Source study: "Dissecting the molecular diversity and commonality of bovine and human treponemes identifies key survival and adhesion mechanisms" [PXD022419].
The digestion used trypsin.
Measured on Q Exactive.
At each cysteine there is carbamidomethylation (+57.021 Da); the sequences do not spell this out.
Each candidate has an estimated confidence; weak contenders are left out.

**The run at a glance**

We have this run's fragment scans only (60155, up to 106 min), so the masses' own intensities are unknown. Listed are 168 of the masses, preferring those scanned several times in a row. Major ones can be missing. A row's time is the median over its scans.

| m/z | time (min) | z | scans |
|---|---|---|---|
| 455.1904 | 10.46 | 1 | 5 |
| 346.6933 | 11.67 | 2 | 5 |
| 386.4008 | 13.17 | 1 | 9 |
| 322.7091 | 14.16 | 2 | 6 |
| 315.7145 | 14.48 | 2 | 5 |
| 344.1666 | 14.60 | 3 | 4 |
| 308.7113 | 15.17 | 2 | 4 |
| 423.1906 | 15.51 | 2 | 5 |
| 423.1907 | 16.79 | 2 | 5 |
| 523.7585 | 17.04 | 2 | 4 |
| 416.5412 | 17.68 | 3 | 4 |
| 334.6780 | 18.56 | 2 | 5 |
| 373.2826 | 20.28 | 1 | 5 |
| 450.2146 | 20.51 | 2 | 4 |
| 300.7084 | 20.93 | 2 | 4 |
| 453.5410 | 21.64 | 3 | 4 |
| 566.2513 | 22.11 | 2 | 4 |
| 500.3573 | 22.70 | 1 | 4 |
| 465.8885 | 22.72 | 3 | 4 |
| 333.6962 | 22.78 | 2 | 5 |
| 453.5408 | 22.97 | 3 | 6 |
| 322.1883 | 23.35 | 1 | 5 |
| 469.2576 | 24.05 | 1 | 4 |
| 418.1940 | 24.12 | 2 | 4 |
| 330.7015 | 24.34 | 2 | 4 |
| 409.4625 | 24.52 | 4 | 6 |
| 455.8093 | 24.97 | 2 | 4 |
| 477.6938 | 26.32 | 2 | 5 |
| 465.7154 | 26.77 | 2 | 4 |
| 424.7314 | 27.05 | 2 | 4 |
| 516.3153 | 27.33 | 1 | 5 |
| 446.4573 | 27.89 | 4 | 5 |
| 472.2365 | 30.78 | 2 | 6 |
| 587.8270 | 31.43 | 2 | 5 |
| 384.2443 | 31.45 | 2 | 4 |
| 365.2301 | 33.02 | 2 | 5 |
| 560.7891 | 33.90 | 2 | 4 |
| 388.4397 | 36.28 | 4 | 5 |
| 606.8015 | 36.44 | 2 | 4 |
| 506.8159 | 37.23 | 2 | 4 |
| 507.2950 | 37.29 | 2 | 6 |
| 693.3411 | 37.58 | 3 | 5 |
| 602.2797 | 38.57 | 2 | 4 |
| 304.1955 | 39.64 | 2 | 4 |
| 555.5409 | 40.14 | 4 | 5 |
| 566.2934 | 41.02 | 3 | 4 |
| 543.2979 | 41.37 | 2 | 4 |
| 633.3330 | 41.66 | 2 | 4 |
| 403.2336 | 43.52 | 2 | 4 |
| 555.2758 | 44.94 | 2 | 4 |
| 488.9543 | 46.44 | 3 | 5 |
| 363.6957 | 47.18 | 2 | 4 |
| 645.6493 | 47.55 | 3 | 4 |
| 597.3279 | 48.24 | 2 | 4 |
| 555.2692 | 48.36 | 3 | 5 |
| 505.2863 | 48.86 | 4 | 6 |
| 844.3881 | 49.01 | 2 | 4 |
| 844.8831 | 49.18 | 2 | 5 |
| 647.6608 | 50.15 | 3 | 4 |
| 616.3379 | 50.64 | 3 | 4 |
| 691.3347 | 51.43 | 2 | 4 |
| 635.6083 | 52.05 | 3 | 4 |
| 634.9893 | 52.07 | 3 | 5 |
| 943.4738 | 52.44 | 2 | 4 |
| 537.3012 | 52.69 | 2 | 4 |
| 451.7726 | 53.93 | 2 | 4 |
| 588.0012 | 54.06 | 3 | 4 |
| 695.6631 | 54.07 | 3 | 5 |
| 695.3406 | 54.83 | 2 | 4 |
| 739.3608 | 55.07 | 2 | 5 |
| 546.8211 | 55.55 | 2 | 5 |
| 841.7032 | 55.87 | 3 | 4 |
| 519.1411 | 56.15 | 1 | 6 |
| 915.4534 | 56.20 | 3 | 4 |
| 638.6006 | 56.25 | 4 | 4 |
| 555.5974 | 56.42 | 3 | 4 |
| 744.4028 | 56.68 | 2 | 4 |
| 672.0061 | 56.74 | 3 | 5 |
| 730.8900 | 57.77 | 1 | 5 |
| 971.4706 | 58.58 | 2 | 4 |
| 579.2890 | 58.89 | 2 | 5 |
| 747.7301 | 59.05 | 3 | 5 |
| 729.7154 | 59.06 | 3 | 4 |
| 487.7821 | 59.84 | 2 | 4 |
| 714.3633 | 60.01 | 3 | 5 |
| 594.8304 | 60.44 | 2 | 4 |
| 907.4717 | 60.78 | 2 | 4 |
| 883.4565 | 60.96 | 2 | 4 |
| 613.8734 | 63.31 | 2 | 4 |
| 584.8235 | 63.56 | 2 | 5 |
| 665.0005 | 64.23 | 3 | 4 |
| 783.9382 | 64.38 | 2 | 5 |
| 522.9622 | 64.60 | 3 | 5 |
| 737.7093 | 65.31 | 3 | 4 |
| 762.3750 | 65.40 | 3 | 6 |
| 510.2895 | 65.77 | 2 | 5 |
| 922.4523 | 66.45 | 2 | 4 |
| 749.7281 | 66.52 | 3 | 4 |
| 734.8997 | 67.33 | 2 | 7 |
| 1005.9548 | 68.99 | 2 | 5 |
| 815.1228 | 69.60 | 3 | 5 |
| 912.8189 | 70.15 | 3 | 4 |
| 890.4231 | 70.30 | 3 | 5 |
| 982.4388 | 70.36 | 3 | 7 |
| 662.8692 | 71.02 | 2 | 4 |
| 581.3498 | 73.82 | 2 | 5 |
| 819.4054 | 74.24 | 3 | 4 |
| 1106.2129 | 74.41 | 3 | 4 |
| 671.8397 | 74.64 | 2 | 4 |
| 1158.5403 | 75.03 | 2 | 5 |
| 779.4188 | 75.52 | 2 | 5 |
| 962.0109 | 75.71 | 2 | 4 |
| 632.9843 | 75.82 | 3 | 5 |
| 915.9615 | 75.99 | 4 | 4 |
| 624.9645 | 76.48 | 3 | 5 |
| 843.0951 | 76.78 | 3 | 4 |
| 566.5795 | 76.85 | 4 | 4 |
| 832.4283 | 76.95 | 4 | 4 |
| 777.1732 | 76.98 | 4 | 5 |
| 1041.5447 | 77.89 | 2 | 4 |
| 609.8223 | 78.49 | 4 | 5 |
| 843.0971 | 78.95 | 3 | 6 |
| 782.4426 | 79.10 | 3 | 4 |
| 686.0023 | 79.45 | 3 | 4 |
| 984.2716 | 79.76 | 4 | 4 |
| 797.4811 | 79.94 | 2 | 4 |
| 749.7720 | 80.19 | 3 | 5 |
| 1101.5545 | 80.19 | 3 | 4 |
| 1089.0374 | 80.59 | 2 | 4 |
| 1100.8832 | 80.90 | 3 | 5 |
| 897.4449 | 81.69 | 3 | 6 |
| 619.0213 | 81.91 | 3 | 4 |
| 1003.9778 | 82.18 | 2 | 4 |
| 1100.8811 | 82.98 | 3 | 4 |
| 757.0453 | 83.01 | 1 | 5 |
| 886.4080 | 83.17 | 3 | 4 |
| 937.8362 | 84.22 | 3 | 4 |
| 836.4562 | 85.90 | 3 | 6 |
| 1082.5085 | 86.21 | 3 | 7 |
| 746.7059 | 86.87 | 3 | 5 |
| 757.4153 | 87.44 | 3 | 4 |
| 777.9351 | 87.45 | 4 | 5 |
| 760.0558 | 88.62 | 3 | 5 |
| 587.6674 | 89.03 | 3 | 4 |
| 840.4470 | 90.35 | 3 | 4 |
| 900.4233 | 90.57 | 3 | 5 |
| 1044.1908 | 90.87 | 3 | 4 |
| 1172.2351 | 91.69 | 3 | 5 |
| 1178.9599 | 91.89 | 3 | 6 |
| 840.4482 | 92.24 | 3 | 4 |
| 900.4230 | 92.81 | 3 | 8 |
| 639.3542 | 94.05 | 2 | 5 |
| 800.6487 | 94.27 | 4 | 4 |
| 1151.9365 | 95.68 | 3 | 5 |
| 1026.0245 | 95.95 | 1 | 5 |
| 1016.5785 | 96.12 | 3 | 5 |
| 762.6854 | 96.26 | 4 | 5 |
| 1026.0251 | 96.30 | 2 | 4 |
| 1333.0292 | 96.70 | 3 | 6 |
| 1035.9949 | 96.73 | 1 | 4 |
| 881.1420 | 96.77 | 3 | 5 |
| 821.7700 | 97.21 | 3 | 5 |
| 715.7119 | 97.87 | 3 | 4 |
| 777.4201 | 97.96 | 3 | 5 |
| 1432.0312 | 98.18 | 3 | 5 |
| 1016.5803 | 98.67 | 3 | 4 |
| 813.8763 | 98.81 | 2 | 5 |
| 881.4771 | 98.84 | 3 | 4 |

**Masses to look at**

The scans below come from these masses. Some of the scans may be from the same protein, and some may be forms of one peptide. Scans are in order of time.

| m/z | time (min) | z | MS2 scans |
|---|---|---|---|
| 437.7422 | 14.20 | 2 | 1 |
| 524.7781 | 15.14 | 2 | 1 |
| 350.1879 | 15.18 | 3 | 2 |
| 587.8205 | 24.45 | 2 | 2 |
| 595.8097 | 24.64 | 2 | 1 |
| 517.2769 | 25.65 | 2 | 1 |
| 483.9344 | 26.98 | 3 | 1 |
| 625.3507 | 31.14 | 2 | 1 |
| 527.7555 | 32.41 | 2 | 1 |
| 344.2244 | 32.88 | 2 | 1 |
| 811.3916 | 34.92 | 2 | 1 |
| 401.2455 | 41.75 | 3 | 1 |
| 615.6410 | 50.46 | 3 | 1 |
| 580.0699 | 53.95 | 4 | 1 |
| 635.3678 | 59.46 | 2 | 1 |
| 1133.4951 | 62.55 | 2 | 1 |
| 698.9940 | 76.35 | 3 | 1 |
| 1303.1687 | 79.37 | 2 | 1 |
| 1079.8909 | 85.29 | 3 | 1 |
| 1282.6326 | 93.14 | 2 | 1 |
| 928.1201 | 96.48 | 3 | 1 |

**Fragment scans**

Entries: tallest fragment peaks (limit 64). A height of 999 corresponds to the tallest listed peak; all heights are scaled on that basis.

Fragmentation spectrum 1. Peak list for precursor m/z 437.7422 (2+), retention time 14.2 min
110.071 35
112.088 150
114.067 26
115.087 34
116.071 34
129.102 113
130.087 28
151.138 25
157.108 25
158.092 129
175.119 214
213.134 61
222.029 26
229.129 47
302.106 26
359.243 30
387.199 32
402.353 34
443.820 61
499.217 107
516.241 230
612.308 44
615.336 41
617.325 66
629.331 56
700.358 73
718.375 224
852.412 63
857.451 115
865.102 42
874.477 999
What each peak is: y1 (175.12) | y3 (359.24) | y5 (617.33) | y6 (718.38) | b3 (387.20) | b4 (516.24) | b5 (629.33) | b6 (700.36) | y1-H2O (157.11) | y1-NH3 (158.09) | y2-NH3 (229.13) | b4-NH3 (499.22) | precursor (874.48) | R-NH3 immonium (112.09)
Best candidate: RTEEIAR (confident)

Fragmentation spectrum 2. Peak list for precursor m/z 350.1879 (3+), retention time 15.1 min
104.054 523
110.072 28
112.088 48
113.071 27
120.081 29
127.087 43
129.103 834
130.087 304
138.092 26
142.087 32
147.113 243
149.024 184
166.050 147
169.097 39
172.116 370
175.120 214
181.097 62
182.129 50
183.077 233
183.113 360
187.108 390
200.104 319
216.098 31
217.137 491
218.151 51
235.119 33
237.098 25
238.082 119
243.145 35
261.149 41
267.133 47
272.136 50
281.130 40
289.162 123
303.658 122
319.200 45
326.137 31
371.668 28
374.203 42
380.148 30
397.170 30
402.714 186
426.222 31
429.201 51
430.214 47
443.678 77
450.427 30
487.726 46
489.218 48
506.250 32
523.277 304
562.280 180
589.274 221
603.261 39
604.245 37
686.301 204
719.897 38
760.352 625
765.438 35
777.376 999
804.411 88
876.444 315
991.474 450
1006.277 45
What each peak is: y1 (147.11) | y2 (218.15) | y3 (319.20) | y5 (562.28) | y7 2+ (374.20) | y8 (804.41) | y8 2+ (402.71) | y1-H2O (129.10) | y1-NH3 (130.09) | a2 (217.14) | int. GGK (243.15) | M immonium (104.05)
Best candidate: MLGGKENTAK (confident)

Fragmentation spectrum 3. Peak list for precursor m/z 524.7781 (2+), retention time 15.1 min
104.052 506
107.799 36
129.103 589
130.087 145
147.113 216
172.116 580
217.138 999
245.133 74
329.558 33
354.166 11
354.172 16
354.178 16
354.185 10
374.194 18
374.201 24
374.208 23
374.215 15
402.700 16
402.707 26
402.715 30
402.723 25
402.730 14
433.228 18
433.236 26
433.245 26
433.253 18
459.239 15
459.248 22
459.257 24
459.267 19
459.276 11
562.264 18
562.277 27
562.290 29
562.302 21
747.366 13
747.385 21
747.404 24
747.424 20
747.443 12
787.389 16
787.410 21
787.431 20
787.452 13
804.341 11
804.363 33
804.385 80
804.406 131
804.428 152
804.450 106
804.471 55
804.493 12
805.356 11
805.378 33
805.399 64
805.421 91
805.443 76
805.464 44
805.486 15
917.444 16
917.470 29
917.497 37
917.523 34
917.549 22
Same neutral mass as scan 2, in a different charge state and at about the same time. Recurring here: scan 2's y1, y5, y7 2+, y8 and y8 2+.
What each peak is: y1 (147.11) | y4 (433.25) | y5 (562.28) | y7 (747.40) | y7 2+ (374.20) | y8 (804.43) | y8 2+ (402.72) | y9 (917.50) | y9 2+ (459.26) | b2 (245.13) | y1-H2O (129.10) | y1-NH3 (130.09) | y8-NH3 (787.39) | a2 (217.14) | M immonium (104.05)
Best candidate: MLGGKENTAK (confident)

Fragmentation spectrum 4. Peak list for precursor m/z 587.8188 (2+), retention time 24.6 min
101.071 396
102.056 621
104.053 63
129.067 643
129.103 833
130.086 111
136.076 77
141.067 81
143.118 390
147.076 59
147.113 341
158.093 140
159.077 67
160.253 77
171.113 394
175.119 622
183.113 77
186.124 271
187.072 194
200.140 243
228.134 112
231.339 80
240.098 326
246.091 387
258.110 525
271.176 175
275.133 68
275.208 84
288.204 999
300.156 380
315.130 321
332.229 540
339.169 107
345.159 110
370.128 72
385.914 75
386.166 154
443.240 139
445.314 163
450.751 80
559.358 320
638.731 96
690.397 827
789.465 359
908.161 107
What each peak is: y1 (147.11) | y2 (275.21) | y3 (332.23) | y4 (445.31) | y5 (559.36) | y6 (690.40) | y7 (789.47) | b2 (129.07) | b3 (258.11) | b4 (386.17) | y1-H2O (129.10) | y1-NH3 (130.09) | y8-NH3 2+ (450.75) | b3-H2O (240.10) | a2 (101.07) | int. IG-CO (143.12) | int. GE-CO (159.08) | int. IG (171.11) | int. GK (186.12) | int. GE (187.07) | int. QV-CO (200.14) | int. QV (228.13) | int. MN (246.09) | int. GEQ (315.13) | int. VMN (345.16) | E immonium (102.06) | M immonium (104.05)
Best candidate: AGEQVMNIGKK (confident)

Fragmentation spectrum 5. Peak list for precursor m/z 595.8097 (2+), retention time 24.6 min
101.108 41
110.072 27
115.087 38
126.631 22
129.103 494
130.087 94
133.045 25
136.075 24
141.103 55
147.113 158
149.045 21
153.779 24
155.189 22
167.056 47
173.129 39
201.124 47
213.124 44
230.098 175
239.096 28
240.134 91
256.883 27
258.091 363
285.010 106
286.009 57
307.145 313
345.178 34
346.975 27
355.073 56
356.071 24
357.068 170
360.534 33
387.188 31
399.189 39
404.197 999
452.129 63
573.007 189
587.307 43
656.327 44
What each peak is: y1 (147.11) | y2 (307.15) | y3 (404.20) | b3 (387.19) | b5 (587.31) | y1-H2O (129.10) | y1-NH3 (130.09) | b2-H2O (240.13) | b6-H2O (656.33) | a1 (101.11) | int. TV-CO (173.13) | int. TV (201.12) | int. PC-CO (230.10) | int. PC (258.09) | C(cam) immonium (133.05)
Best candidate: KEETVSIPCK (confident)

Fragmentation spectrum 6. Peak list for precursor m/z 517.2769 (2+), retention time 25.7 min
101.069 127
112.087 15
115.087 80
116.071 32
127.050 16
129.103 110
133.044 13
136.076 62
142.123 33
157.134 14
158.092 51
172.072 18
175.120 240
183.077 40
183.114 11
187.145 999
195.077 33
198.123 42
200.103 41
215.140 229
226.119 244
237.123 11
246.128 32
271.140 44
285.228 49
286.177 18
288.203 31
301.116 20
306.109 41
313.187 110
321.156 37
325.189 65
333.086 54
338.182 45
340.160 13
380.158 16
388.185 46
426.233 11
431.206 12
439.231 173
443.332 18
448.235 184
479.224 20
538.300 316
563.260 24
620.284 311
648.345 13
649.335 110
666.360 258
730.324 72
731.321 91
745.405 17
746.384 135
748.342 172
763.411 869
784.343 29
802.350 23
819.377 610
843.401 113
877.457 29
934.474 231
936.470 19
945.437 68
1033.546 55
What each peak is: y1 (175.12) | y2 (338.18) | y3 (439.23) | y4 (538.30) | y5 (666.36) | y6 (763.41) | y7 (877.46) | y8 (934.47) | b3 (271.14) | y1-NH3 (158.09) | y2-NH3 (321.16) | y5-H2O (648.35) | y5-NH3 (649.34) | y6-H2O (745.41) | y6-NH3 (746.38) | b5-NH3 (479.22) | a2 (129.10) | precursor (1033.55) | int. PQV (325.19) | int. NPQ (340.16) | int. PQVT (426.23) | R-NH3 immonium (112.09) | Y immonium (136.08)
Best candidate: VGNPQVTYR (confident)
Apparently also in the isolation window: TLAQGDCIR/2 at m/z 517.26, with b2 (215.14) | b3 (286.18) | y2 (288.20) | y3 (448.24) | y4 (563.26) | y5 (620.28) | y6 (748.34) | y7 (819.38)

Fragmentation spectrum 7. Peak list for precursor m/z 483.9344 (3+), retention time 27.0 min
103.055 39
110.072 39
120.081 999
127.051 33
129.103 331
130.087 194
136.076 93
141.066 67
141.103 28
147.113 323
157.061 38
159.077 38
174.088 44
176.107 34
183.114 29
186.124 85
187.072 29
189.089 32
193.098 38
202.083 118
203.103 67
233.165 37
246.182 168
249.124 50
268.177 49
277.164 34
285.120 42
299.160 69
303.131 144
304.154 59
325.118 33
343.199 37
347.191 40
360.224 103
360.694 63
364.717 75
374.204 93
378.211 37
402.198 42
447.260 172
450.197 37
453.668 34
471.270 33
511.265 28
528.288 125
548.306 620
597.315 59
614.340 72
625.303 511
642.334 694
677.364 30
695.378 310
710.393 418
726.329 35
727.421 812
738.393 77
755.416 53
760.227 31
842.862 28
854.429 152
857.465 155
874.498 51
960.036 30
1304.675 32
What each peak is: y1 (147.11) | y2 (246.18) | y3 (360.22) | y4 (447.26) | y5 (548.31) | y6 (695.38) | b4 (471.27) | b5 (528.29) | b6 (642.33) | b7 (755.42) | b7 2+ (378.21) | y1-H2O (129.10) | y1-NH3 (130.09) | y3-NH3 (343.20) | y6-H2O (677.36) | y12-NH3 (1304.68) | b2-NH3 (268.18) | b5-NH3 (511.27) | b6-NH3 (625.30) | b7-NH3 (738.39) | a6 (614.34) | a7 (727.42) | int. GE-CO (159.08) | int. SN-CO (174.09) | int. GE (187.07) | int. TS (189.09) | int. SN (202.08) | int. FT (249.12) | int. TSN-H2O (285.12) | int. TSN (303.13) | int. TSNV (402.20) | int. FTSN (450.20) | F immonium (120.08)
Best candidate: KRGEGNLFTSNVK (confident)

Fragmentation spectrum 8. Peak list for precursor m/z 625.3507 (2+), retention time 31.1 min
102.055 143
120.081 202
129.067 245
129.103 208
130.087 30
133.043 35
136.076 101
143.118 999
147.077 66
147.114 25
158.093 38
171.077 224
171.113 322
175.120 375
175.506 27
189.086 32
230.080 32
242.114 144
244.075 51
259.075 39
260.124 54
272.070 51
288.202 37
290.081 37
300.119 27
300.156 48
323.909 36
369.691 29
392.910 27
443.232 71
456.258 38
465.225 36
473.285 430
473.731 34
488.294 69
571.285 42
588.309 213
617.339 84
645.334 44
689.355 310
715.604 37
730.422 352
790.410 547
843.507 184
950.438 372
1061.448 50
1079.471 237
What each peak is: y1 (175.12) | y4 (488.29) | y5 (617.34) | y6 (730.42) | y7 (843.51) | b2 (189.09) | b3 (260.12) | y1-NH3 (158.09) | b2-H2O (171.08) | b3-H2O (242.11) | E immonium (102.06) | F immonium (120.08)
Best candidate: TSAFIIEGQKR (confident)
Apparently also in the isolation window: GIECTTDNALR/2 at m/z 625.30, with b2 (171.11) | y2 (288.20) | b3 (300.16) | y4 (473.29) | y5 (588.31) | y6 (689.36) | y7 (790.41) | y8 (950.44)

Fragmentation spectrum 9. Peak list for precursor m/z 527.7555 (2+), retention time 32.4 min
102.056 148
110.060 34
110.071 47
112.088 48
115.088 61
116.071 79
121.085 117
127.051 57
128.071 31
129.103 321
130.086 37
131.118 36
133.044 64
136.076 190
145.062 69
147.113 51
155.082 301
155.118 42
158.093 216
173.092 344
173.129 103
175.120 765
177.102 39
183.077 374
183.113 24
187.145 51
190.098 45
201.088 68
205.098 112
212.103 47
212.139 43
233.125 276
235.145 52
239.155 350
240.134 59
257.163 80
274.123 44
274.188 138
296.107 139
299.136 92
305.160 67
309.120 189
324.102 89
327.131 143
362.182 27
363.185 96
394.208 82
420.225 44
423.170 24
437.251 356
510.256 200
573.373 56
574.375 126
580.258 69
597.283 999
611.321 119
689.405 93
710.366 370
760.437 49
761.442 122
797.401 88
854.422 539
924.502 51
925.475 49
What each peak is: y1 (175.12) | y2 (274.19) | y3 (437.25) | y4 (597.28) | y5 (710.37) | y6 (797.40) | y7 (854.42) | b2 (201.09) | y1-NH3 (158.09) | y2-NH3 (257.16) | y3-NH3 (420.23) | y4-NH3 (580.26) | b2-H2O (183.08) | b4-H2O (327.13) | a1 (102.06) | a2 (173.09) | int. GS-H2O (127.05) | int. GS (145.06) | int. LC (274.12) | int. CY-CO (296.11) | int. CY (324.10) | int. CYV (423.17) | R-NH3 immonium (112.09) | C(cam) immonium (133.04) | Y immonium (136.08)
Best candidate: EAGSLCYVR (confident)

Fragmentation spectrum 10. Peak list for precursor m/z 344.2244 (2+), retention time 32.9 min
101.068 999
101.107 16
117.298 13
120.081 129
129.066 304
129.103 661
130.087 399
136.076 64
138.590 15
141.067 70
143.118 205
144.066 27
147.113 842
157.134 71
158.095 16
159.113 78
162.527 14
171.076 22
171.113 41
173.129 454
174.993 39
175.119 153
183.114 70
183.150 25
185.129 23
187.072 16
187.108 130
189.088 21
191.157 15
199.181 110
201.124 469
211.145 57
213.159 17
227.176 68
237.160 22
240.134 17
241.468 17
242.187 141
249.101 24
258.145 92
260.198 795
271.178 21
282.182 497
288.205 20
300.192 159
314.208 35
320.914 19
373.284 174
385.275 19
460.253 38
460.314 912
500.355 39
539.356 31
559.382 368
What each peak is: y1 (147.11) | y2 (260.20) | y3 (373.28) | y4 (460.31) | y5 (559.38) | b2 (129.07) | y1-H2O (129.10) | y1-NH3 (130.09) | y2-H2O (242.19) | int. AV-CO (143.12) | int. VS-CO (159.11) | int. AV (171.11) | int. SL-CO (173.13) | int. SL-H2O (183.11) | int. VS (187.11) | int. LL-CO (199.18) | int. SL (201.12) | int. LL (227.18) | int. AVS-H2O (240.13) | int. AVS (258.15) | int. VSL-H2O (282.18) | int. VSL (300.19) | int. SLL (314.21) | K immonium (101.11)
Best candidate: GAVSLLK (confident)

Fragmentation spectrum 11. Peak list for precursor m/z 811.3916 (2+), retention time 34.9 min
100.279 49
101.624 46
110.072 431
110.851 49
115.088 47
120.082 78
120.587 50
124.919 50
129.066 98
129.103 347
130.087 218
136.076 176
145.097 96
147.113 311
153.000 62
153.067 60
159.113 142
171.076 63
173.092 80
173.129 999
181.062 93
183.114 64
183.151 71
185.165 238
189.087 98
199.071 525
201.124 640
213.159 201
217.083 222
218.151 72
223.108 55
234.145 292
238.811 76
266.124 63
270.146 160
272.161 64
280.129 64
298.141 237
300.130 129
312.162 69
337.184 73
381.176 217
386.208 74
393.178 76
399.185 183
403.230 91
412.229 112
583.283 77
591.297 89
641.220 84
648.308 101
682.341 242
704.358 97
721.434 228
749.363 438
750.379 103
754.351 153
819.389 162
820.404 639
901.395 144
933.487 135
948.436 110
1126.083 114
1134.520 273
What each peak is: y1 (147.11) | y2 (234.15) | y6 (682.34) | y7 (819.39) | y8 (948.44) | b2 (217.08) | y1-H2O (129.10) | y1-NH3 (130.09) | b2-H2O (199.07) | b3-H2O (298.14) | b4-H2O (399.19) | a2 (189.09) | H immonium (110.07) | F immonium (120.08)
Best candidate: ESVTASVEHTEAFSK (confident)
Apparently also in the isolation window: SIAGGNSTLATGGMNAAK/2 at m/z 810.91, with b2 (201.12) | y2 (218.15) | b3 (272.16) | y4 (403.23) | y6 (591.30) | y8 (749.36) | y9 (820.40) | y10 (933.49)

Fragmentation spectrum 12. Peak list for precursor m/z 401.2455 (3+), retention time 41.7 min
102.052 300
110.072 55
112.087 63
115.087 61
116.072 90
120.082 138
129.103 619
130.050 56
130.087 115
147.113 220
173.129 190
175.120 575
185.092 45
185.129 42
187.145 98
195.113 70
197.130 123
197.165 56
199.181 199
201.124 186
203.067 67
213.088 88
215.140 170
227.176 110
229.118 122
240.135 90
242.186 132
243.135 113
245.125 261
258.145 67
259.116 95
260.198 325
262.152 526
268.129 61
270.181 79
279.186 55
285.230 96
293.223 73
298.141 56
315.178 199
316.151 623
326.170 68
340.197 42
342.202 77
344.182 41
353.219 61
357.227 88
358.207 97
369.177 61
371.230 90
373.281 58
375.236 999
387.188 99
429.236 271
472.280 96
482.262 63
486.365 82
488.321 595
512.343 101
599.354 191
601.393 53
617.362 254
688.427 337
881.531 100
What each peak is: y1 (175.12) | y2 (262.15) | y3 (375.24) | y4 (488.32) | y5 (617.36) | b2 (242.19) | b3 (371.23) | b4 (472.28) | y2-NH3 (245.13) | y3-H2O (357.23) | y3-NH3 (358.21) | y5-H2O (599.35) | b3-H2O (353.22) | int. ETL-H2O (326.17) | int. ETL (344.18) | R-NH3 immonium (112.09)
Best candidate: LKETLEILSR (confident)

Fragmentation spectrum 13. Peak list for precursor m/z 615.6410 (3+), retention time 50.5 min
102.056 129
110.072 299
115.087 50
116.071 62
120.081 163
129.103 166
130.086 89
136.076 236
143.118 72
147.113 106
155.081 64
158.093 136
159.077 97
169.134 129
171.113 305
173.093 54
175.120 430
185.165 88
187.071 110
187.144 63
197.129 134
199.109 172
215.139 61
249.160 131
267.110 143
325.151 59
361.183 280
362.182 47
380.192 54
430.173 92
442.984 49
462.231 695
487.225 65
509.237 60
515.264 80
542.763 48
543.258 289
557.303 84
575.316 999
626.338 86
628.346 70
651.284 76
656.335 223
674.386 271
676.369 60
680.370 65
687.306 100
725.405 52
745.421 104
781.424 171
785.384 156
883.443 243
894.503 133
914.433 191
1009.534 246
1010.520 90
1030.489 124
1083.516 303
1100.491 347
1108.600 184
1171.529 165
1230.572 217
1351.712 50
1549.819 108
What each peak is: y1 (175.12) | y3 (361.18) | y4 (462.23) | y5 (575.32) | y6 (674.39) | y7 (745.42) | b4 (543.26) | b5 (656.34) | b6 (785.38) | b7 (914.43) | b9 (1100.49) | b10 (1171.53) | y1-NH3 (158.09) | y5-H2O (557.30) | a2 (249.16) | a4 (515.26) | a5 (628.35) | int. AV-CO (143.12) | int. TG (159.08) | int. AV (171.11) | int. AD (187.07) | int. LT-CO (187.14) | int. LT (215.14) | int. EH (267.11) | int. EHI-H2O (362.18) | int. EHI (380.19) | int. YEH (430.17) | int. EHIE (509.24) | E immonium (102.06) | H immonium (110.07) | Y immonium (136.08)
Best candidate: LYEHIEEADAVLTGER (confident)
Apparently also in the isolation window: VPTPTGSVVDLTFRTEK/3 at m/z 616.34, with y1 (147.11) | b2 (197.13) | y5 (680.37) | y6 (781.42) | y7 (894.50) | y8 (1009.53) | y9 (1108.60) | y14 (1549.82)

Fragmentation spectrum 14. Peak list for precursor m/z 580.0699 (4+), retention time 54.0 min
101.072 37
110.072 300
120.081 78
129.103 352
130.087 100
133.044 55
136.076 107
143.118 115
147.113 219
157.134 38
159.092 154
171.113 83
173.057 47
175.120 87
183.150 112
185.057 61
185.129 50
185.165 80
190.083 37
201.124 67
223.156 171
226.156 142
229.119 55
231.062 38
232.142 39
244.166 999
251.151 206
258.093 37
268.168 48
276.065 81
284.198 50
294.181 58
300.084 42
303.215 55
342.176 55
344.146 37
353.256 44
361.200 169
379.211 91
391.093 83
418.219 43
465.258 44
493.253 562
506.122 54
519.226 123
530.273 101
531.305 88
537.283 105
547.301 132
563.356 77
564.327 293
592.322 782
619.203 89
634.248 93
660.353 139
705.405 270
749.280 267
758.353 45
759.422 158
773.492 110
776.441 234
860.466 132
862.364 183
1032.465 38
What each peak is: y1 (147.11) | y2 (294.18) | y5 (563.36) | y7 (773.49) | y1-H2O (129.10) | y1-NH3 (130.09) | y11-H2O 2+ (564.33) | F immonium (120.08) | C(cam) immonium (133.04)
Best candidate: KEETVSIPCKESGVPLGLVFK (possible)
Apparently also in the isolation window: HIQNVLAVLDDCDPK/3 at m/z 579.63, with y2 (244.17) | b2 (251.15) | b3 (379.21) | b4 (493.25) | y4 (519.23) | b5 (592.32) | y5 (634.25) | b6 (705.41) | y6 (749.28) | b7 (776.44) | y7 (862.36) | y9 (1032.47)

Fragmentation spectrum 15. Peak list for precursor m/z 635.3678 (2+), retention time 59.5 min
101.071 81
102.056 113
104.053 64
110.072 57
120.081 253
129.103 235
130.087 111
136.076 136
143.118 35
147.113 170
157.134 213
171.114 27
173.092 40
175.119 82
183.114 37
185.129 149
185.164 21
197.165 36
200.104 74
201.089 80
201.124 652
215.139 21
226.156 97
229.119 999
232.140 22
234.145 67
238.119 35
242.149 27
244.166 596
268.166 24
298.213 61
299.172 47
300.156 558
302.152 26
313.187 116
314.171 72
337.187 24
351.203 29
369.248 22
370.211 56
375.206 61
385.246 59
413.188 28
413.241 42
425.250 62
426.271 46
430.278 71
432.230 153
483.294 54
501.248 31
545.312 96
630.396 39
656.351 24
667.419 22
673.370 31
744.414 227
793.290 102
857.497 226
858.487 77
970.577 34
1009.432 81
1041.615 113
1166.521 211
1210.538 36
What each peak is: y1 (147.11) | y2 (244.17) | y3 (375.21) | y4 (432.23) | y5 (545.31) | y6 (673.37) | y6 2+ (337.19) | y7 (744.41) | y8 (857.50) | y9 (970.58) | y10 (1041.62) | b2 (229.12) | b3 (300.16) | b4 (413.24) | y1-H2O (129.10) | y1-NH3 (130.09) | y2-H2O (226.16) | y6-NH3 (656.35) | a2 (201.12) | a4 (385.25) | int. LG-CO (143.12) | int. AI-CO (157.13) | int. LG (171.11) | int. EA-CO (173.09) | int. AI (185.13) | int. AQ (200.10) | int. EA (201.09) | int. QL (242.15) | int. AIL (298.21) | int. QLG (299.17) | int. LGM (302.15) | int. LAQ (313.19) | int. EAI (314.17) | int. AILA (369.25) | int. AQLG (370.21) | int. ILAQ (426.27) | Q immonium (101.07) | E immonium (102.06) | M immonium (104.05)
Best candidate: VEAILAQLGMPK (confident)

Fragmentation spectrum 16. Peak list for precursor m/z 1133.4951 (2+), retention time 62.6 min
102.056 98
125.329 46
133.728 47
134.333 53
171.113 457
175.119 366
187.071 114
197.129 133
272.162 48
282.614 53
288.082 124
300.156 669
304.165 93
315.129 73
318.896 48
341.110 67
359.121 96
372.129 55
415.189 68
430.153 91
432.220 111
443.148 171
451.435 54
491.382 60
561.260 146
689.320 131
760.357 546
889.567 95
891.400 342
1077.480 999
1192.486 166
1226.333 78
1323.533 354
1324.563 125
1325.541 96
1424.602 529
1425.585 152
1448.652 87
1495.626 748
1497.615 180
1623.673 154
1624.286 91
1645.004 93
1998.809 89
What each peak is: y1 (175.12) | y2 (304.17) | y3 (432.22) | y4 (561.26) | y5 (689.32) | y6 (760.36) | y7 (891.40) | y8 (1077.48) | y9 (1192.49) | y10 (1323.53) | y11 (1424.60) | y12 (1495.63) | y14 (1623.67) | b2 (171.11) | b3 (300.16) | y3-NH3 (415.19) | a3 (272.16) | int. GE (187.07) | int. DDG (288.08) | int. DGAA (315.13) | int. DDGA (359.12) | E immonium (102.06)
Best candidate: IGEIDDGAATMDWMAQEQER (confident)

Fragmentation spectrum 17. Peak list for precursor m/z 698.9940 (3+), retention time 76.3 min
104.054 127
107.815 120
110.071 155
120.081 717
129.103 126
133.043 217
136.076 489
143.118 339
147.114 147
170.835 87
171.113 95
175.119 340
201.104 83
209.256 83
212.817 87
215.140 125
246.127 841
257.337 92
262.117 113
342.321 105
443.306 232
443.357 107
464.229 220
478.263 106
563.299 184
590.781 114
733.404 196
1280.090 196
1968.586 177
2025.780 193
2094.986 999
What each peak is: no assignments
Best candidate: unknown

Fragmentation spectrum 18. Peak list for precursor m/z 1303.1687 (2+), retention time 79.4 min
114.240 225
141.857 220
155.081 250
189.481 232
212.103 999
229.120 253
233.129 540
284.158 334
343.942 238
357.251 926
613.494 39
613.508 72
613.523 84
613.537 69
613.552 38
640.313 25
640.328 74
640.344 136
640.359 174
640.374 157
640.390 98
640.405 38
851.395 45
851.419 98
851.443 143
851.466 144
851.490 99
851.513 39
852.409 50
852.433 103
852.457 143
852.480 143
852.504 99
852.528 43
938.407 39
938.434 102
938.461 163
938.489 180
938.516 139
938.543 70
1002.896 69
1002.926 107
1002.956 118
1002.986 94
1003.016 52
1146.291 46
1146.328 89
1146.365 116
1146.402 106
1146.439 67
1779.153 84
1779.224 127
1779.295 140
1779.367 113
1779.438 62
What each peak is: y3 (357.25) | y6 (640.36) | y8 (851.47) | y9 (938.49) | b2-H2O (212.10)
Best candidate: QTVGPYGFDSIEFLISPNPGEPLK (possible)

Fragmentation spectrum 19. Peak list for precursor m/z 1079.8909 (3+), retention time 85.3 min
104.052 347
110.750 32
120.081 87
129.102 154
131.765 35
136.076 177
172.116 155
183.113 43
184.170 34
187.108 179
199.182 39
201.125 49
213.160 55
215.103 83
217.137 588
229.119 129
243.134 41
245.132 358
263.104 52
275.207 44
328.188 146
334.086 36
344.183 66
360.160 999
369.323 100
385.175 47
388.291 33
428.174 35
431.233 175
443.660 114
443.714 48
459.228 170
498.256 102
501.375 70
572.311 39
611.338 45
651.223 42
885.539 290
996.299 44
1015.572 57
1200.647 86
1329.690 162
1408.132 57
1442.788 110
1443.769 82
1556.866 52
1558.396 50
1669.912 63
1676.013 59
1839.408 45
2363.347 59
What each peak is: y2 (275.21) | y3 (388.29) | y4 (501.38) | y8 (885.54) | y11 (1200.65) | y12 (1329.69) | y13 (1442.79) | b2 (245.13) | b3 (360.16) | b4 (459.23) | b5 (572.31) | y1-H2O (129.10) | a2 (217.14) | a4 (431.23) | int. IS-H2O (183.11) | int. DV-CO (187.11) | int. IS (201.13) | int. VI (213.16) | int. DV (215.10) | int. LD (229.12) | int. EL (243.13) | int. LDV (328.19) | int. TEL (344.18) | int. PSAEL (498.26) | int. PSAELI (611.34) | M immonium (104.05) | Y immonium (136.08)
Best candidate: MLDVISSYSDEVTELLLEGEEPSAELIKK (probable)

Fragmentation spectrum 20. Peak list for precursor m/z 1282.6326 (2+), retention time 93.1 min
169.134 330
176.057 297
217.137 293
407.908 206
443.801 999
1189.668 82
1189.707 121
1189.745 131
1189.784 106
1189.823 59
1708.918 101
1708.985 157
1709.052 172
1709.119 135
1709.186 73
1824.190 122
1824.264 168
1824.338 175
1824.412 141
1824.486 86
What each peak is: no assignments
Best candidate: unidentified

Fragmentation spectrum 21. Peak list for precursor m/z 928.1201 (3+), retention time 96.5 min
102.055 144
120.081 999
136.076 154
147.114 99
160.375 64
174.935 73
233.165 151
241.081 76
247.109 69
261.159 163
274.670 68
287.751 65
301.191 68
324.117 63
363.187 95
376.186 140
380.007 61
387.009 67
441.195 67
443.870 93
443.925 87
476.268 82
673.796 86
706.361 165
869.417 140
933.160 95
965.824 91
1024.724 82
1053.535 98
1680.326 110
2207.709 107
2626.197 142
What each peak is: y1 (147.11) | y3 (363.19) | y4 (476.27) | y6 (706.36) | y7 (869.42) | y9 (1053.54) | b2 (261.16) | b3 (376.19) | a2 (233.17) | E immonium (102.06) | F immonium (120.08) | Y immonium (136.08)
Best candidate: FLDAYAGLEEETAAFTALYTELSEK (probable)

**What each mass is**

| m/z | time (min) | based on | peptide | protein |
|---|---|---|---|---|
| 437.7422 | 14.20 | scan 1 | RTEEIAR | recN |
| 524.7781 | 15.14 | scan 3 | MLGGKENTAK | fusA |
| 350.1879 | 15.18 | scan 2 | MLGGKENTAK | fusA |
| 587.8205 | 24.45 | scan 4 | AGEQVMNIGKK | fusA |
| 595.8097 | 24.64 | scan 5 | KEETVSIPCK | fusA |
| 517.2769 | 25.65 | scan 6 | VGNPQVTYR | fusA |
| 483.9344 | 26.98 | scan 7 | KRGEGNLFTSNVK | fusA |
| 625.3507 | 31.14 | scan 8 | TSAFIIEGQKR | recN |
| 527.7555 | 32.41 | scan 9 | EAGSLCYVR | fusA |
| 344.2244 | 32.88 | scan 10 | GAVSLLK | recN |
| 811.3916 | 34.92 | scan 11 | ESVTASVEHTEAFSK | fusA |
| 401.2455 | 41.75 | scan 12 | LKETLEILSR | fusA |
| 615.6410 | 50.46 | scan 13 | LYEHIEEADAVLTGER | recN |
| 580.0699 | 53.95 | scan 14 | KEETVSIPCKESGVPLGLVFK (uncertain) | fusA, if the peptide is right |
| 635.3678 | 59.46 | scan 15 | VEAILAQLGMPK | recN |
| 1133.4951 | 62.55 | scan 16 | IGEIDDGAATMDWMAQEQER | fusA |
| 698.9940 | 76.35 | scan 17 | not assigned | - |
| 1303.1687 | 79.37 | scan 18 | QTVGPYGFDSIEFLISPNPGEPLK (uncertain) | recN, if the peptide is right |
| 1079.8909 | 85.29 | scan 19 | MLDVISSYSDEVTELLLEGEEPSAELIKK | fusA |
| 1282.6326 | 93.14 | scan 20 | not assigned | - |
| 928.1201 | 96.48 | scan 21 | FLDAYAGLEEETAAFTALYTELSEK | recN |

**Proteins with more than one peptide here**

- Scans 1, 8, 10, 13, 15 and 21: 6 peptides of DNA repair protein RecN (recN, A0A0B7GVC1, Treponema phagedenis). These scans cover residues 147-171, 225-247, 379-390 and 521-537 of its 562 residues. Scan 18 may belong here too.
- Scans 2, 3, 4, 5, 6, 7, 9, 11, 12, 16 and 19: 10 peptides of Elongation factor G (fusA, A0A0B7GWM9, Treponema phagedenis). These scans cover residues 35-54, 210-238, 290-299, 316-324, 332-342, 418-427, 470-503 and 512-524 of its 685 residues. Scan 14 may belong here too.